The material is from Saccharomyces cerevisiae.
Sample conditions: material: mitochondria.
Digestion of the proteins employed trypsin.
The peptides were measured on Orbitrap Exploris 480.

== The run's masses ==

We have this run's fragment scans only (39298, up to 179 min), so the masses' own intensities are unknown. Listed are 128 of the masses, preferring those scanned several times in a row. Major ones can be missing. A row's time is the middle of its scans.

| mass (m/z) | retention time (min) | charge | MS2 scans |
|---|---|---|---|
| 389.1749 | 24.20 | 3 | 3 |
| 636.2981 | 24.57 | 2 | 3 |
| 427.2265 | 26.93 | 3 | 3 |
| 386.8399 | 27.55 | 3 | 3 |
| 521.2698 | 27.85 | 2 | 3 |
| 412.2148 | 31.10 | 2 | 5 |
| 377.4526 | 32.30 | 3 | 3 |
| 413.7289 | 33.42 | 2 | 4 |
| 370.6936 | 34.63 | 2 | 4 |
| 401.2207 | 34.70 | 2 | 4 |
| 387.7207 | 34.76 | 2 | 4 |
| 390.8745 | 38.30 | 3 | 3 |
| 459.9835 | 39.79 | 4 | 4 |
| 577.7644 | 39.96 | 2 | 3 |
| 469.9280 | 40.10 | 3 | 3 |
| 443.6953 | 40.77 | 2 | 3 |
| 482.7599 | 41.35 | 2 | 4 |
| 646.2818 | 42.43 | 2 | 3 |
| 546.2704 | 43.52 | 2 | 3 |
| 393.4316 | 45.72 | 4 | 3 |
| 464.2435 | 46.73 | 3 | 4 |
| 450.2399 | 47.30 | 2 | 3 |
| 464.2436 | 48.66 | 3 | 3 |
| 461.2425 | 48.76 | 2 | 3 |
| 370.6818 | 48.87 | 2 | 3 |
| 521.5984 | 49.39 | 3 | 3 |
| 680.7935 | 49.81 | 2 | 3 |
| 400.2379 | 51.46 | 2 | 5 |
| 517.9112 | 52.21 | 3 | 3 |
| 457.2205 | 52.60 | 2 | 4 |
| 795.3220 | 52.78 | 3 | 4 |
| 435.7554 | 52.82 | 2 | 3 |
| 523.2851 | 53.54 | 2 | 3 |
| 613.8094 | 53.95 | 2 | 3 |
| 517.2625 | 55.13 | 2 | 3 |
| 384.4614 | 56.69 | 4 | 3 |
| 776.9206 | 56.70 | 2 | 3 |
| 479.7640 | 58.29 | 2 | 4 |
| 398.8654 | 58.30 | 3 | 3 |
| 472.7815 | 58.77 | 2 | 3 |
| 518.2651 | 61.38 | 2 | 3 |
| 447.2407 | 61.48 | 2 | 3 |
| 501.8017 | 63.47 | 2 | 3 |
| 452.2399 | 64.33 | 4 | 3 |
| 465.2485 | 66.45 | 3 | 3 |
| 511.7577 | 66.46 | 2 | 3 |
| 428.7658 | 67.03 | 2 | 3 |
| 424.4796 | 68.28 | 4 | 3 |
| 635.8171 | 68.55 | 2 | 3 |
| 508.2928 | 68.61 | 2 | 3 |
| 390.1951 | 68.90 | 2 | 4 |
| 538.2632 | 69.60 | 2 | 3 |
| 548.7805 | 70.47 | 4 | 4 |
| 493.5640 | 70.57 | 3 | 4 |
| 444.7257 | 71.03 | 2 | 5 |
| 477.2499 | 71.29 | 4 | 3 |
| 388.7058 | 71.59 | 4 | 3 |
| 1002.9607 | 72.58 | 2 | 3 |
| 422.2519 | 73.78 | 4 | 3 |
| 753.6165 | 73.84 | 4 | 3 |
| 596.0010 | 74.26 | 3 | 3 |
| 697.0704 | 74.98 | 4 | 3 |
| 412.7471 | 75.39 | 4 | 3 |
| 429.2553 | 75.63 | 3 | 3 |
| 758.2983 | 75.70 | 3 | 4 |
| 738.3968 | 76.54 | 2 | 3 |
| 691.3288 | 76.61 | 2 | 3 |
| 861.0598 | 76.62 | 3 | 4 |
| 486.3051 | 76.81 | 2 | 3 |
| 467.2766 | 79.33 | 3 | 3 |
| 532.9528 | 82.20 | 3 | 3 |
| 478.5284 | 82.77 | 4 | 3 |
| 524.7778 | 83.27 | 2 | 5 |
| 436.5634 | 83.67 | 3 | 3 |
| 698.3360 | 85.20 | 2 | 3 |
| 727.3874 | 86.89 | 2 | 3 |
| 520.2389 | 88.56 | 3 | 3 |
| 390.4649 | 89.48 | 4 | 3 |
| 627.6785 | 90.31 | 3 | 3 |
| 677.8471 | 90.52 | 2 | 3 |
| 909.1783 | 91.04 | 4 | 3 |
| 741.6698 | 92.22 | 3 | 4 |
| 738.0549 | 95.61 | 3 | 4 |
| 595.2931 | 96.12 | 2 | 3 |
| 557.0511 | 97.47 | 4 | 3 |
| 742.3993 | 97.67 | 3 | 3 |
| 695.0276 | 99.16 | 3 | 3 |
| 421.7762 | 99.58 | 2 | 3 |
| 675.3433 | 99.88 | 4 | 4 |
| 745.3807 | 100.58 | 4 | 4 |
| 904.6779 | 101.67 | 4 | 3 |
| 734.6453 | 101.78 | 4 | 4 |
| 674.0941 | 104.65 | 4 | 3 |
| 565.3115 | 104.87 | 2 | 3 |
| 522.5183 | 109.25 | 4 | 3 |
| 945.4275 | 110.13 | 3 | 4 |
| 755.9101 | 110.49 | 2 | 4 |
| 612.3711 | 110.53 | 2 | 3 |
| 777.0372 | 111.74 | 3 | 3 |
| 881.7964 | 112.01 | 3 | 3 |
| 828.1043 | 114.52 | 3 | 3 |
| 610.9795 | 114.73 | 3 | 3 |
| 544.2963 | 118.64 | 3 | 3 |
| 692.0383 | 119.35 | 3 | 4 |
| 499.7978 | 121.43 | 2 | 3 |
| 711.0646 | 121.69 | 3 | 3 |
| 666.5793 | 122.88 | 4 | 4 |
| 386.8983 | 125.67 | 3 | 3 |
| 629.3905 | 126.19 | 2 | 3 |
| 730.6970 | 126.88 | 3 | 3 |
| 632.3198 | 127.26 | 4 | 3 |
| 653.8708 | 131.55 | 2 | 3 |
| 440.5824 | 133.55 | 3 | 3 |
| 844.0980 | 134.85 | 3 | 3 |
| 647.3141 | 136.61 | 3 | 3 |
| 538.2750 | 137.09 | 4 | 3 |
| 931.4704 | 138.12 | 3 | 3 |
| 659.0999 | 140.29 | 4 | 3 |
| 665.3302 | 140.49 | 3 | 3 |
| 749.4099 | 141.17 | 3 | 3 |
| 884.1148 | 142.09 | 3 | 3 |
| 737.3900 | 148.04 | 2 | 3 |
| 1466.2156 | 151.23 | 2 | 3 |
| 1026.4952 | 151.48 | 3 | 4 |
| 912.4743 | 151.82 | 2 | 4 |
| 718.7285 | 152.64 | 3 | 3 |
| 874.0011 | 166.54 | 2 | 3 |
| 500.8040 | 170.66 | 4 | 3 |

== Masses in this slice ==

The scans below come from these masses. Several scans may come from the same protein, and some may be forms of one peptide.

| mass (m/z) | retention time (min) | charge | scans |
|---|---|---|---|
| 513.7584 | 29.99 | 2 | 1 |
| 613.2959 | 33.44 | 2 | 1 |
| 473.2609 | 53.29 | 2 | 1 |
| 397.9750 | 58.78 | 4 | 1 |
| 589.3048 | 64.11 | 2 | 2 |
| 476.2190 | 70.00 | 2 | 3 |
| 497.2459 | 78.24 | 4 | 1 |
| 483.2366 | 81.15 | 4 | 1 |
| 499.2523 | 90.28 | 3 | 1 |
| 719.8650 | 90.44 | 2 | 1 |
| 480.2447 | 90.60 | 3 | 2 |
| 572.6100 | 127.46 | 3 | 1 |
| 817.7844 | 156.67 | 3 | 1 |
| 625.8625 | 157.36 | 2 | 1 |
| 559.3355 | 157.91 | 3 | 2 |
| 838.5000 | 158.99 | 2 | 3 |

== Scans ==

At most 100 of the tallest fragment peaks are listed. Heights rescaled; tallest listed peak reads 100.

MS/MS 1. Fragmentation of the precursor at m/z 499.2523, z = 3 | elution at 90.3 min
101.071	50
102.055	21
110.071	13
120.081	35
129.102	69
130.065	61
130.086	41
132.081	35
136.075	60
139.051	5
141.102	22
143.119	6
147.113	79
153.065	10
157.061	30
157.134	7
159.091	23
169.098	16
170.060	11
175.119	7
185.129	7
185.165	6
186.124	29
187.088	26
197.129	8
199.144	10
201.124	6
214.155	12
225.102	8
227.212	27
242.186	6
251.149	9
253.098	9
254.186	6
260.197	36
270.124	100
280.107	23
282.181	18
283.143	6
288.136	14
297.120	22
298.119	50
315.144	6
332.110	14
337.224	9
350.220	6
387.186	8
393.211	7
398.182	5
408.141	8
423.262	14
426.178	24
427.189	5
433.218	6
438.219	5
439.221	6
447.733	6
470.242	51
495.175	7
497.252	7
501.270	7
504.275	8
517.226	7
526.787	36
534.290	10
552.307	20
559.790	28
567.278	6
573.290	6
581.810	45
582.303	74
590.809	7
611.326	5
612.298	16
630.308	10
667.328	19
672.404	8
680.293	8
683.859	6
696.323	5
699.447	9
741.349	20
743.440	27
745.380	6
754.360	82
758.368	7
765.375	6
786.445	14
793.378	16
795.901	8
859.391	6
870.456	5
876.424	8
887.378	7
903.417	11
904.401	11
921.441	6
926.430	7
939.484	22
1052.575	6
Top candidate: EWQLK(+57.02)SDEYLK
Probability correct: 90%
Source protein: Cytochrome c oxidase subunit 5A, mitochondrial (COX5A, P00424) (or a close relative)
Annotation:
  101.07 Q immonium
  102.06 a1
  129.10 y1-H2O
  130.09 y1-NH3
  136.08 Y immonium
  147.11 y1
  159.09 W immonium
  242.19 y2-H2O
  260.20 y2
  288.14 a2
  298.12 b2-H2O
  315.14 internal-WQ
  332.11 internal-SDE
  408.14 internal-DEY
  423.26 y3
  426.18 b3-H2O
  470.24 y7²⁺
  495.18 internal-SDEY
  501.27 internal-LK(+57.02)SD
  517.23 internal-K(+57.02)SDE
  526.79 y8²⁺
  534.29 y4-H2O
  552.31 y4
  581.81 y9-H2O²⁺
  582.30 y9-NH3²⁺
  590.81 y9²⁺
  667.33 y5
  683.86 y10²⁺
  754.36 y6
  926.43 b7-H2O
  939.48 y7
  1052.58 y8

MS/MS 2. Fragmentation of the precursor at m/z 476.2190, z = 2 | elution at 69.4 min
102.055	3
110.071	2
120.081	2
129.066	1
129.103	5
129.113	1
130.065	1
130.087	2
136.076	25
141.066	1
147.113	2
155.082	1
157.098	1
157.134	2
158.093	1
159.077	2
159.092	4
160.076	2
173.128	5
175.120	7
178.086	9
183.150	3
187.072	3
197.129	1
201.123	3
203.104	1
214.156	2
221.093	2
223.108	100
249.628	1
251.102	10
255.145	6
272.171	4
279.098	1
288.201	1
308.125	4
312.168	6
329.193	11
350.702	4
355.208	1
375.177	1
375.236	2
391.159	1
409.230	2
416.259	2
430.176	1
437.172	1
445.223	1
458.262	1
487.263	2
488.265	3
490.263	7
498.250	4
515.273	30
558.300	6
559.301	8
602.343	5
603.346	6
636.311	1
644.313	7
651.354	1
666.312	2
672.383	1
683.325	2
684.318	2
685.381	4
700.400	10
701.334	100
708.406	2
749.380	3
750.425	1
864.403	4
Top candidate: SYGEWGPR
Probability correct: 99%
Source protein: Cytochrome c oxidase subunit 5A, mitochondrial (COX5A, P00424) (or a close relative)
Annotation:
  102.06 E immonium
  129.11 R immonium
  136.08 Y immonium
  155.08 internal-GP
  158.09 y1-NH3
  159.08 internal-GE-CO
  159.09 W immonium
  175.12 y1
  187.07 internal-GE
  221.09 internal-YG
  223.11 a2
  249.63 y4-NH3²⁺
  251.10 b2
  255.15 y2-NH3
  272.17 y2
  308.13 b3
  312.17 y3-NH3
  329.19 y3
  437.17 b4
  498.25 y4-NH3
  515.27 y4
  644.31 y5
  683.33 y6-H2O
  684.32 y6-NH3
  701.33 y6
  864.40 y7

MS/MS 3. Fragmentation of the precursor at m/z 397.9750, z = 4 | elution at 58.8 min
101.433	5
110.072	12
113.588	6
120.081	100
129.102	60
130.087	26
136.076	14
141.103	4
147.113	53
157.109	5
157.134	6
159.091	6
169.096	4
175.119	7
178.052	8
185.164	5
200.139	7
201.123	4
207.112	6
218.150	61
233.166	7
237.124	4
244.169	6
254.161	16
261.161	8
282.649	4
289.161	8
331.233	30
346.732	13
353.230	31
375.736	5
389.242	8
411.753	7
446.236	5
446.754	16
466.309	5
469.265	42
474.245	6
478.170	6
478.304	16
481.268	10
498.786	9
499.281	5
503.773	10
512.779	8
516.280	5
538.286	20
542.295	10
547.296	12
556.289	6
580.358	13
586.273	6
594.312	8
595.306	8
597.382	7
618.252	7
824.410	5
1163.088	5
Top candidate: RPVLNK(+57.02)GDSSFIAK
Probability correct: 75%
Source protein: Cytochrome c oxidase subunit 5A, mitochondrial (COX5A, P00424), if the peptide is right
Annotation:
  120.08 F immonium
  129.10 y1-H2O
  130.09 y1-NH3
  147.11 y1
  200.14 y2-H2O
  201.12 y2-NH3
  218.15 y2
  233.17 internal-FI-CO
  254.16 b2
  261.16 internal-FI
  331.23 y3
  353.23 b3
  411.75 b7²⁺
  466.31 b4
  469.27 b8²⁺
  478.30 y4
  503.77 b9-H2O²⁺
  512.78 b9²⁺
  547.30 b10-H2O²⁺
  556.29 b10²⁺
  580.36 b5
  824.41 y8

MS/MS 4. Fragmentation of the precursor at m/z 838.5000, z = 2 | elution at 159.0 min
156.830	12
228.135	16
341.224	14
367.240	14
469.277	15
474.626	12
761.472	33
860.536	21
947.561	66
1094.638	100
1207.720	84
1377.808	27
Top candidate: GVAAGLLFSVGLFAVVR
Probability correct: 90%
Source protein: Cytochrome c oxidase subunit 5A, mitochondrial (COX5A, P00424)
Annotation:
  228.14 b3
  469.28 b6
  761.47 y7
  860.54 y8
  947.56 y9
  1094.64 y10
  1207.72 y11

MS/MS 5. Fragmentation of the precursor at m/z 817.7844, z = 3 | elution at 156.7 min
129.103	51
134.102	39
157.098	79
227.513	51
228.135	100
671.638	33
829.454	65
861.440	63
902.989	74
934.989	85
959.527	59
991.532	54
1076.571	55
Top candidate: GVAAGLLFSVGLFAVVRM(+15.99)AGGQDAK at M+1
Probability correct: 90%
Source protein: Cytochrome c oxidase subunit 5A, mitochondrial (COX5A, P00424)
Annotation:
  129.10 a2
  157.10 b2
  228.14 b3
  829.45 y17-CH4SO²⁺
  861.44 y17²⁺
  902.99 y18-CH4SO²⁺
  934.99 y18²⁺
  959.53 y19-CH4SO²⁺
  991.53 y19²⁺
  1076.57 y21²⁺

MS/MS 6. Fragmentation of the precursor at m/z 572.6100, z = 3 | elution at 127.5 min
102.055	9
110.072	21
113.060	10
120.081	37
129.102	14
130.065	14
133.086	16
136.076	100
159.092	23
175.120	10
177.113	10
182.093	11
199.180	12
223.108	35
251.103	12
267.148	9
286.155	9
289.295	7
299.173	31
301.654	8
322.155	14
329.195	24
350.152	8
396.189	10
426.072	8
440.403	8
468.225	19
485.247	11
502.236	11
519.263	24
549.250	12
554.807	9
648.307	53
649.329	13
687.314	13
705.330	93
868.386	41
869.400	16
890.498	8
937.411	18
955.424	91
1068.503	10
Top candidate: QAVWYISYGEW(+3.99)GPR
Probability correct: 90%
Source protein: Cytochrome c oxidase subunit 5A, mitochondrial (COX5A, P00424)
Annotation:
  102.06 E immonium
  136.08 Y immonium
  159.09 W immonium
  175.12 y1
  182.09 b2-H2O
  223.11 internal-SY-CO
  251.10 internal-SY
  286.16 internal-VW
  299.17 b3
  329.20 y3
  468.23 b4-NH3
  485.25 b4
  502.24 y4-NH3
  519.26 y4
  648.31 b5
  687.31 y6-H2O
  705.33 y6
  868.39 y7
  937.41 y8-H2O
  955.42 y8
  1068.50 b9

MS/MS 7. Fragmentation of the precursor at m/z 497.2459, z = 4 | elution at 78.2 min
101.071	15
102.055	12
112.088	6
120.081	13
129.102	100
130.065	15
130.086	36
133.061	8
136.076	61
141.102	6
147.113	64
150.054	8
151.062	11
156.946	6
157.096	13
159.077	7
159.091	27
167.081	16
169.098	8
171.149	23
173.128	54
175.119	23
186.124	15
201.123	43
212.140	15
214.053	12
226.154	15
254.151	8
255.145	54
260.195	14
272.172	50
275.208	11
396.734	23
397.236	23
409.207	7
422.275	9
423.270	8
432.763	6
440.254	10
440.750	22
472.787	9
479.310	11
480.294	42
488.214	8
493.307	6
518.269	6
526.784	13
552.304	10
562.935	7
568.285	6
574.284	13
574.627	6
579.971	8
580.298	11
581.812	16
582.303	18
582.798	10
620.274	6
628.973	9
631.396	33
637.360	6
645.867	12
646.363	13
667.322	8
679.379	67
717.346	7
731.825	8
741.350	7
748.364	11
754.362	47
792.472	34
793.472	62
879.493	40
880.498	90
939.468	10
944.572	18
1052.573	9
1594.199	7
Against scan 1, the neutral mass is about 490.22 Da heavier. The peaks in common include that scan's y1, y2, y4, y5, y6, y7, y8 and y8²⁺.
Top candidate: TM(+15.99)NKEWQLK(+57.02)SDEYLK
Probability correct: 80%
Other contenders: TMNKEW(+15.99)QLK(+57.02)SDEYLK, probability 10%
Same sequence; the site is what is uncertain.
Source protein: Cytochrome c oxidase subunit 5A, mitochondrial (COX5A, P00424)
Annotation, assuming the first:
  101.07 Q immonium
  102.06 E immonium
  129.10 y1-H2O
  130.09 y1-NH3
  136.08 Y immonium
  147.11 y1
  159.09 W immonium
  260.20 y2
  518.27 y8-NH3²⁺
  526.78 y8²⁺
  552.30 y4
  579.97 y13³⁺
  581.81 y9-H2O²⁺
  582.30 y9-NH3²⁺
  620.27 b5
  628.97 y14³⁺
  667.32 y5
  748.36 y11²⁺
  754.36 y6
  939.47 y7
  1052.57 y8

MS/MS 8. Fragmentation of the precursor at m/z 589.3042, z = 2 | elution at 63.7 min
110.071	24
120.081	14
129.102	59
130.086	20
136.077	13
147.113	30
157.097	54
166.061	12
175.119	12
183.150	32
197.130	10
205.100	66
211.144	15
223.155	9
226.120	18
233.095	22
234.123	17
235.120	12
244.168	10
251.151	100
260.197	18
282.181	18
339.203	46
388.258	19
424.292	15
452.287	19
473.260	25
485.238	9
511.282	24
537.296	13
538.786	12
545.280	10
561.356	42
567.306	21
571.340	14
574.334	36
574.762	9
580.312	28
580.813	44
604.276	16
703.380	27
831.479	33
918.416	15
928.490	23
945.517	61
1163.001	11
Top candidate: TMNKEWQLK
Probability correct: 99%
Source protein: Cytochrome c oxidase subunit 5A, mitochondrial (COX5A, P00424)
Annotation:
  129.10 y1-H2O
  130.09 y1-NH3
  147.11 y1
  205.10 a2
  233.10 b2
  260.20 y2
  388.26 y3
  473.26 y7²⁺
  538.79 y8²⁺
  574.33 y4
  604.28 b5
  703.38 y5
  831.48 y6
  918.42 b7
  928.49 y7-NH3
  945.52 y7

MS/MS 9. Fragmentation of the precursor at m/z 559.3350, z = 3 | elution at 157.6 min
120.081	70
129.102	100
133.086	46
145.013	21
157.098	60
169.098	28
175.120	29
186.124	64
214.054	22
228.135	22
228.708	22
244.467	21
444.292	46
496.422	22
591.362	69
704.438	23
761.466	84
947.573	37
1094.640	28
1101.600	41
The same neutral mass as scan 4, in a different charge state. Recurring here: scan 4's b3, y7, y9 and y10.
Top candidate: GVAAGLLFSVGLFAVVR
Probability correct: 99%
Source protein: Cytochrome c oxidase subunit 5A, mitochondrial (COX5A, P00424)
Annotation:
  120.08 F immonium
  129.10 a2
  157.10 b2
  175.12 y1
  228.14 b3
  444.29 y4
  591.36 y5
  704.44 y6
  761.47 y7
  947.57 y9
  1094.64 y10

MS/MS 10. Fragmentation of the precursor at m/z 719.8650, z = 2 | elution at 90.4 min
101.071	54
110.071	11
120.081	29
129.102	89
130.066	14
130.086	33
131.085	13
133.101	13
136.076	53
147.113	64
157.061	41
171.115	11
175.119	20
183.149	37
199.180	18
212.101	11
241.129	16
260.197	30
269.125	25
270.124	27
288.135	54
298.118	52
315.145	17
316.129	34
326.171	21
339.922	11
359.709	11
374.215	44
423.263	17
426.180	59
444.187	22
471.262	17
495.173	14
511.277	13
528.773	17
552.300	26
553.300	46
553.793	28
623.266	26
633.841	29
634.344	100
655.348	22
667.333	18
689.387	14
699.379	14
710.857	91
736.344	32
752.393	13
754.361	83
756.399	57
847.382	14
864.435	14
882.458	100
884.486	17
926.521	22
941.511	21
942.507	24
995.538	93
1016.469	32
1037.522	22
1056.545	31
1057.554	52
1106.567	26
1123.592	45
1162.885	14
Against scan 1, the neutral mass is about 57.02 Da lighter. Recurring here: that scan's y1, y2, y3, y4, y5 and y6. Moved by the same mass, divided by the ion's charge: that scan's y7 to 882.46, y8 to 995.54, y10²⁺ to 655.35.
Top candidate: EWQLKSDEYLK
Probability correct: 99%
Source protein: Cytochrome c oxidase subunit 5A, mitochondrial (COX5A, P00424) (or a close relative)
Annotation:
  101.07 Q immonium
  129.10 y1-H2O
  130.09 y1-NH3
  136.08 Y immonium
  147.11 y1
  260.20 y2
  288.14 a2
  298.12 b2-H2O
  315.15 internal-WQ
  316.13 b2
  423.26 y3
  426.18 b3-H2O
  444.19 b3
  495.17 internal-SDEY
  552.30 y4
  553.30 y9-H2O²⁺
  553.79 y9-NH3²⁺
  655.35 y10²⁺
  667.33 y5
  710.86 precursor-H2O²⁺
  736.34 y6-H2O
  754.36 y6
  864.44 y7-H2O
  882.46 y7
  995.54 y8
  1016.47 b8
  1106.57 y9-NH3
  1123.59 y9

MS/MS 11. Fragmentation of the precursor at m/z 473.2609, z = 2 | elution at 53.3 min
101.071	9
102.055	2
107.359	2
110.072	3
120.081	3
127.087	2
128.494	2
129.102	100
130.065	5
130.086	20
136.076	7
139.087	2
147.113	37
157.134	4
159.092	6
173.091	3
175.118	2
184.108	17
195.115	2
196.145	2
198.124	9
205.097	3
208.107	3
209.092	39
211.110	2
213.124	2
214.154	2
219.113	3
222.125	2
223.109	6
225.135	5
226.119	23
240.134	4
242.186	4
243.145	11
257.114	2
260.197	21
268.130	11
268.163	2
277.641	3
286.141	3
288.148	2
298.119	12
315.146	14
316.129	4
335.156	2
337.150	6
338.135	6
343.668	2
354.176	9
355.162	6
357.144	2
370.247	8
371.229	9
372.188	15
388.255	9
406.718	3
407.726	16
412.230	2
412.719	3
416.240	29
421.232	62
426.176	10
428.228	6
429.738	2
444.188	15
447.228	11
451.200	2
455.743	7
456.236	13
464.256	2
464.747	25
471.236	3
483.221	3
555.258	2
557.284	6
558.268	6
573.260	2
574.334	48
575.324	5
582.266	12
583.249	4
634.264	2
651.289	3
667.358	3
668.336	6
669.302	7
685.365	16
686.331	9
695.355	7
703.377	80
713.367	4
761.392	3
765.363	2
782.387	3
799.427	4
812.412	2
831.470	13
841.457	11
Compared with scan 8, this peptide measures about 232.09 Da lighter. Shared peaks include scan 8's y1, y2, y3, y4, y5 and y6. Moved by the same mass: scan 8's b5 to 372.19 (b3 here), b7 to 686.33 (b5 here).
Top candidate: NKEWQLK
Probability correct: 99%
Source protein: Cytochrome c oxidase subunit 5A, mitochondrial (COX5A, P00424)
Annotation:
  101.07 Q immonium
  102.06 E immonium
  129.10 y1-H2O
  130.09 y1-NH3
  147.11 y1
  159.09 W immonium
  225.14 b2-H2O
  226.12 b2-NH3
  242.19 y2-H2O
  243.15 b2
  260.20 y2
  298.12 internal-EW-H2O
  315.15 internal-WQ
  316.13 internal-EW
  335.16 b5-NH3²⁺
  343.67 b5²⁺
  354.18 b3-H2O
  355.16 b3-NH3
  370.25 y3-H2O
  371.23 y3-NH3
  372.19 b3
  388.26 y3
  407.73 y6-NH3²⁺
  416.24 y6²⁺
  426.18 internal-EWQ-H2O
  428.23 internal-WQL
  444.19 internal-EWQ
  464.26 precursor-H2O²⁺
  464.75 precursor-NH3²⁺
  558.27 b4
  574.33 y4
  669.30 b5-NH3
  685.37 y5-H2O
  686.33 b5
  703.38 y5
  782.39 b6-NH3
  831.47 y6

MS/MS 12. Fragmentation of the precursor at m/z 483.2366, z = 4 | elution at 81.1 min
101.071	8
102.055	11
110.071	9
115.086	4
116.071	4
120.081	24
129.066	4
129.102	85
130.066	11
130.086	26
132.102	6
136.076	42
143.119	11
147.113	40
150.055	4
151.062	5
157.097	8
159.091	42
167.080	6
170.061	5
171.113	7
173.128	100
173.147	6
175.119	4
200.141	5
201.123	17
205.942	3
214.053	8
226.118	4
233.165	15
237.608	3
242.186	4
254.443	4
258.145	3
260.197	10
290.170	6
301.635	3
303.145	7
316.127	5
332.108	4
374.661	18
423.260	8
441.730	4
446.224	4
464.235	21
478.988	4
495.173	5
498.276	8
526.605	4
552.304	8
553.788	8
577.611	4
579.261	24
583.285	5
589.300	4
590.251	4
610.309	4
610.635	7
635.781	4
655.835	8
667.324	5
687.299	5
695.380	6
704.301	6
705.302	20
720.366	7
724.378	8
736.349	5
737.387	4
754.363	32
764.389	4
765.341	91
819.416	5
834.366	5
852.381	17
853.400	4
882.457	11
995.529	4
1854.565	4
Relative to scan 1, this peptide measures about 434.18 Da heavier. Shared peaks include scan 1's y1, y2, y3, y4, y5 and y6.
Top candidate: TM(+15.99)NKEWQ(+0.98)LKSDEYLK
Probability correct: 90%
Source protein: Cytochrome c oxidase subunit 5A, mitochondrial (COX5A, P00424)
Annotation:
  102.06 E immonium
  129.10 y1-H2O
  130.09 y1-NH3
  136.08 Y immonium
  147.11 y1
  159.09 W immonium
  237.61 b4-NH3²⁺
  242.19 y2-H2O
  260.20 y2
  301.64 b5-H2O²⁺
  332.11 internal-SDE
  423.26 y3
  441.73 y7²⁺
  495.17 internal-SDEY
  498.28 y8²⁺
  552.30 y4
  553.79 y9-H2O²⁺
  655.84 y10²⁺
  667.32 y5
  736.35 y6-H2O
  754.36 y6
  882.46 y7

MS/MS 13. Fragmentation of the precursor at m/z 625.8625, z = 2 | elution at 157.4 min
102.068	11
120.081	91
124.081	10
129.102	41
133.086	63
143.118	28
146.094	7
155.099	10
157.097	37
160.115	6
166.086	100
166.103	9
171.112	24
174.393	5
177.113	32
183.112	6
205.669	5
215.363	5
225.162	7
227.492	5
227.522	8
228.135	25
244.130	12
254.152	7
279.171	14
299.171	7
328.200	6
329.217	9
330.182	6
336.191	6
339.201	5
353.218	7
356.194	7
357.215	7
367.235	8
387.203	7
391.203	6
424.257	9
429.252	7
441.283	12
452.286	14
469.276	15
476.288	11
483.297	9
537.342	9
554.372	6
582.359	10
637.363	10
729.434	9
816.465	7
Against scan 9, the neutral mass is about 425.27 Da lighter. Recurring here: that scan's b2 and b3. Shifted by that mass: that scan's y5 to 166.09 (y1 here), y6 to 279.17 (y2 here), y7 to 336.19 (y3 here).
Top candidate: GVAAGLLFSVGLF
Probability correct: 99%
Source protein: Cytochrome c oxidase subunit 5A, mitochondrial (COX5A, P00424)
Annotation:
  120.08 F immonium
  129.10 a2
  143.12 internal-VA-CO
  157.10 b2
  166.09 y1
  171.11 internal-VA
  228.14 b3
  244.13 internal-SVG
  279.17 y2
  299.17 b4
  328.20 a5
  336.19 y3
  356.19 b5
  357.22 internal-SVGL
  441.28 a6
  469.28 b6
  582.36 b7
  729.43 b8
  816.47 b9

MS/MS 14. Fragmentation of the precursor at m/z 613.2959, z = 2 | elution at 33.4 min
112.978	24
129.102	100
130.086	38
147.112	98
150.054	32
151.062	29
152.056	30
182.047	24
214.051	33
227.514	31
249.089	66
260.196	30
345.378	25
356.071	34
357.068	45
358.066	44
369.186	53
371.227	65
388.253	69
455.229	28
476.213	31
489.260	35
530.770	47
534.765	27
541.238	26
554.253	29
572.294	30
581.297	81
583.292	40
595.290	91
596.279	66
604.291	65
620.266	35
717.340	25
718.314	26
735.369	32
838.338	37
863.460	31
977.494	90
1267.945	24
Against scan 8, the neutral mass is about 47.98 Da heavier. The peaks in common include scan 8's y1, y2 and y3.
Top candidate: TM(+15.99)NKEW(+31.99)QLK
Probability correct: 90%
Source protein: Cytochrome c oxidase subunit 5A, mitochondrial (COX5A, P00424)
Annotation:
  129.10 y1-H2O
  130.09 y1-NH3
  147.11 y1
  249.09 b2
  260.20 y2
  371.23 y3-NH3
  388.25 y3
  476.21 internal-KEW(+31.99)
  489.26 y7²⁺
  554.25 y8-NH3²⁺
  581.30 precursor-CH4SO²⁺
  604.29 precursor-H2O²⁺
  620.27 b5
  735.37 y5
  838.34 b6
  863.46 y6
  977.49 y7

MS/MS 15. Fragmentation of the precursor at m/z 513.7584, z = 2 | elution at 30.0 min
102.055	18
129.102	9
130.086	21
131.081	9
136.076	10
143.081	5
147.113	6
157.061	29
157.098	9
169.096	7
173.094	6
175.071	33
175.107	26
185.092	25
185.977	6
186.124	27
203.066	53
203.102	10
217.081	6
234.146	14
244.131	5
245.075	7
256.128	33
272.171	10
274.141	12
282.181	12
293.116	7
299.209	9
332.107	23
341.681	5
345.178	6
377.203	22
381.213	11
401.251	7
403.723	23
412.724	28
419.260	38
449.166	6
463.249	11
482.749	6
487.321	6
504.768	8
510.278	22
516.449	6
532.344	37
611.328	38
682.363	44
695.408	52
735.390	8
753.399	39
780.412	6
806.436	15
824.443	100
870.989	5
Top candidate: SDEYLK(+57.02)SK
Probability correct: 90%
Source protein: Cytochrome c oxidase subunit 5A, mitochondrial (COX5A, P00424) (or a close relative)
Annotation:
  102.06 E immonium
  129.10 y1-H2O
  130.09 y1-NH3
  136.08 Y immonium
  147.11 y1
  175.07 a2
  203.07 b2
  217.08 internal-DE-CO
  234.15 y2
  245.08 internal-DE
  299.21 internal-LK(+57.02)
  332.11 b3
  401.25 y3-H2O
  403.72 y6-H2O²⁺
  412.72 y6²⁺
  419.26 y3
  532.34 y4
  695.41 y5
  806.44 y6-H2O
  824.44 y6

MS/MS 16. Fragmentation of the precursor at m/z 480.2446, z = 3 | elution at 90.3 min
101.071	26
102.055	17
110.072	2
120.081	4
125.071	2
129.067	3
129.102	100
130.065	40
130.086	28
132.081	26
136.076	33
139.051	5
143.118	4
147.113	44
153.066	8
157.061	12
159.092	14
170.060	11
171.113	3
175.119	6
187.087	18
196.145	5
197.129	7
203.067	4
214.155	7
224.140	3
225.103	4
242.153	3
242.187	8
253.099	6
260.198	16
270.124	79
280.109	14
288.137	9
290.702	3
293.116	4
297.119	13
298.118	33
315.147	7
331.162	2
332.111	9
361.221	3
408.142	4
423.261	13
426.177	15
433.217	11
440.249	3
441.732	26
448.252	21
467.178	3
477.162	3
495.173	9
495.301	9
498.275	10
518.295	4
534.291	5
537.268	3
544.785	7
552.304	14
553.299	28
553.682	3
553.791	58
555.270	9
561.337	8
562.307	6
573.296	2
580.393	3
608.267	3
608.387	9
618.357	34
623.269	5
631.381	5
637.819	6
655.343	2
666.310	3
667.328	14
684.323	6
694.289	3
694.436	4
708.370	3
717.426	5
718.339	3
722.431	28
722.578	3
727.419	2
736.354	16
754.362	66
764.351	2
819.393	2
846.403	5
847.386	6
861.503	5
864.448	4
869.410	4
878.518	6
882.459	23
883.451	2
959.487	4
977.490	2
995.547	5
Same neutral mass as scan 10, in a different charge state and at about the same time. Recurring here: that scan's y2, y3, y4, y5, y6, y7, y8 and y10²⁺.
Top candidate: EWQLKSDEYLK
Probability correct: 99%
Source protein: Cytochrome c oxidase subunit 5A, mitochondrial (COX5A, P00424) (or a close relative)
Annotation:
  101.07 Q immonium
  102.06 a1
  129.10 y1-H2O
  130.09 y1-NH3
  136.08 Y immonium
  147.11 y1
  159.09 W immonium
  203.07 internal-SD
  242.19 y2-H2O
  260.20 y2
  288.14 a2
  293.12 internal-EY
  298.12 b2-H2O
  315.15 internal-WQ
  331.16 internal-KSD
  332.11 internal-SDE
  408.14 internal-DEY
  423.26 y3
  426.18 b3-H2O
  433.22 y7-NH3²⁺
  441.73 y7²⁺
  495.17 internal-SDEY
  498.28 y8²⁺
  534.29 y4-H2O
  552.30 y4
  553.30 y9-H2O²⁺
  553.79 y9-NH3²⁺
  562.31 y9²⁺
  655.34 y10²⁺
  667.33 y5
  736.35 y6-H2O
  754.36 y6
  864.45 y7-H2O
  869.41 b7-H2O
  882.46 y7
  995.55 y8

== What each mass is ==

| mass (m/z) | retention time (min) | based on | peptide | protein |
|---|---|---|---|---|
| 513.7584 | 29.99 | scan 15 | SDEYLK(+57.02)SK | COX5A (or a close relative) |
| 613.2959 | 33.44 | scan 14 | TM(+15.99)NKEW(+31.99)QLK | COX5A |
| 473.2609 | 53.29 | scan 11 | NKEWQLK | COX5A |
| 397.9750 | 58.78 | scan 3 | RPVLNK(+57.02)GDSSFIAK (uncertain) | COX5A, if the peptide is right |
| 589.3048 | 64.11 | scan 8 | TMNKEWQLK | COX5A |
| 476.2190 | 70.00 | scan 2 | SYGEWGPR | COX5A (or a close relative) |
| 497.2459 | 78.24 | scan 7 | TM(+15.99)NKEWQLK(+57.02)SDEYLK (site uncertain) | COX5A |
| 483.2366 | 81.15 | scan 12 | TM(+15.99)NKEWQ(+0.98)LKSDEYLK | COX5A |
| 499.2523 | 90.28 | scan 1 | EWQLK(+57.02)SDEYLK | COX5A (or a close relative) |
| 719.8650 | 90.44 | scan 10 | EWQLKSDEYLK | COX5A (or a close relative) |
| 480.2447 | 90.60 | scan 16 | EWQLKSDEYLK | COX5A (or a close relative) |
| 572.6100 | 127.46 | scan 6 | QAVWYISYGEW(+3.99)GPR | COX5A |
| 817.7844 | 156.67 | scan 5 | GVAAGLLFSVGLFAVVRM(+15.99)AGGQDAK at M+1 | COX5A |
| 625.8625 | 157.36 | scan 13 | GVAAGLLFSVGLF | COX5A |
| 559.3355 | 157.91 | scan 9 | GVAAGLLFSVGLFAVVR | COX5A |
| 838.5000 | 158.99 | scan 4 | GVAAGLLFSVGLFAVVR | COX5A |

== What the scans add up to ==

- Scans 1, 2, 4, 5, 6, 7, 8, 9, 10, 11, 12, 13, 14, 15 and 16: 10 peptides of Cytochrome c oxidase subunit 5A, mitochondrial (COX5A, P00424). These scans cover residues 70-83 and 98-139 of its 153 residues. 3 of the peptides could also come from a close relative. Scan 3 may belong here too.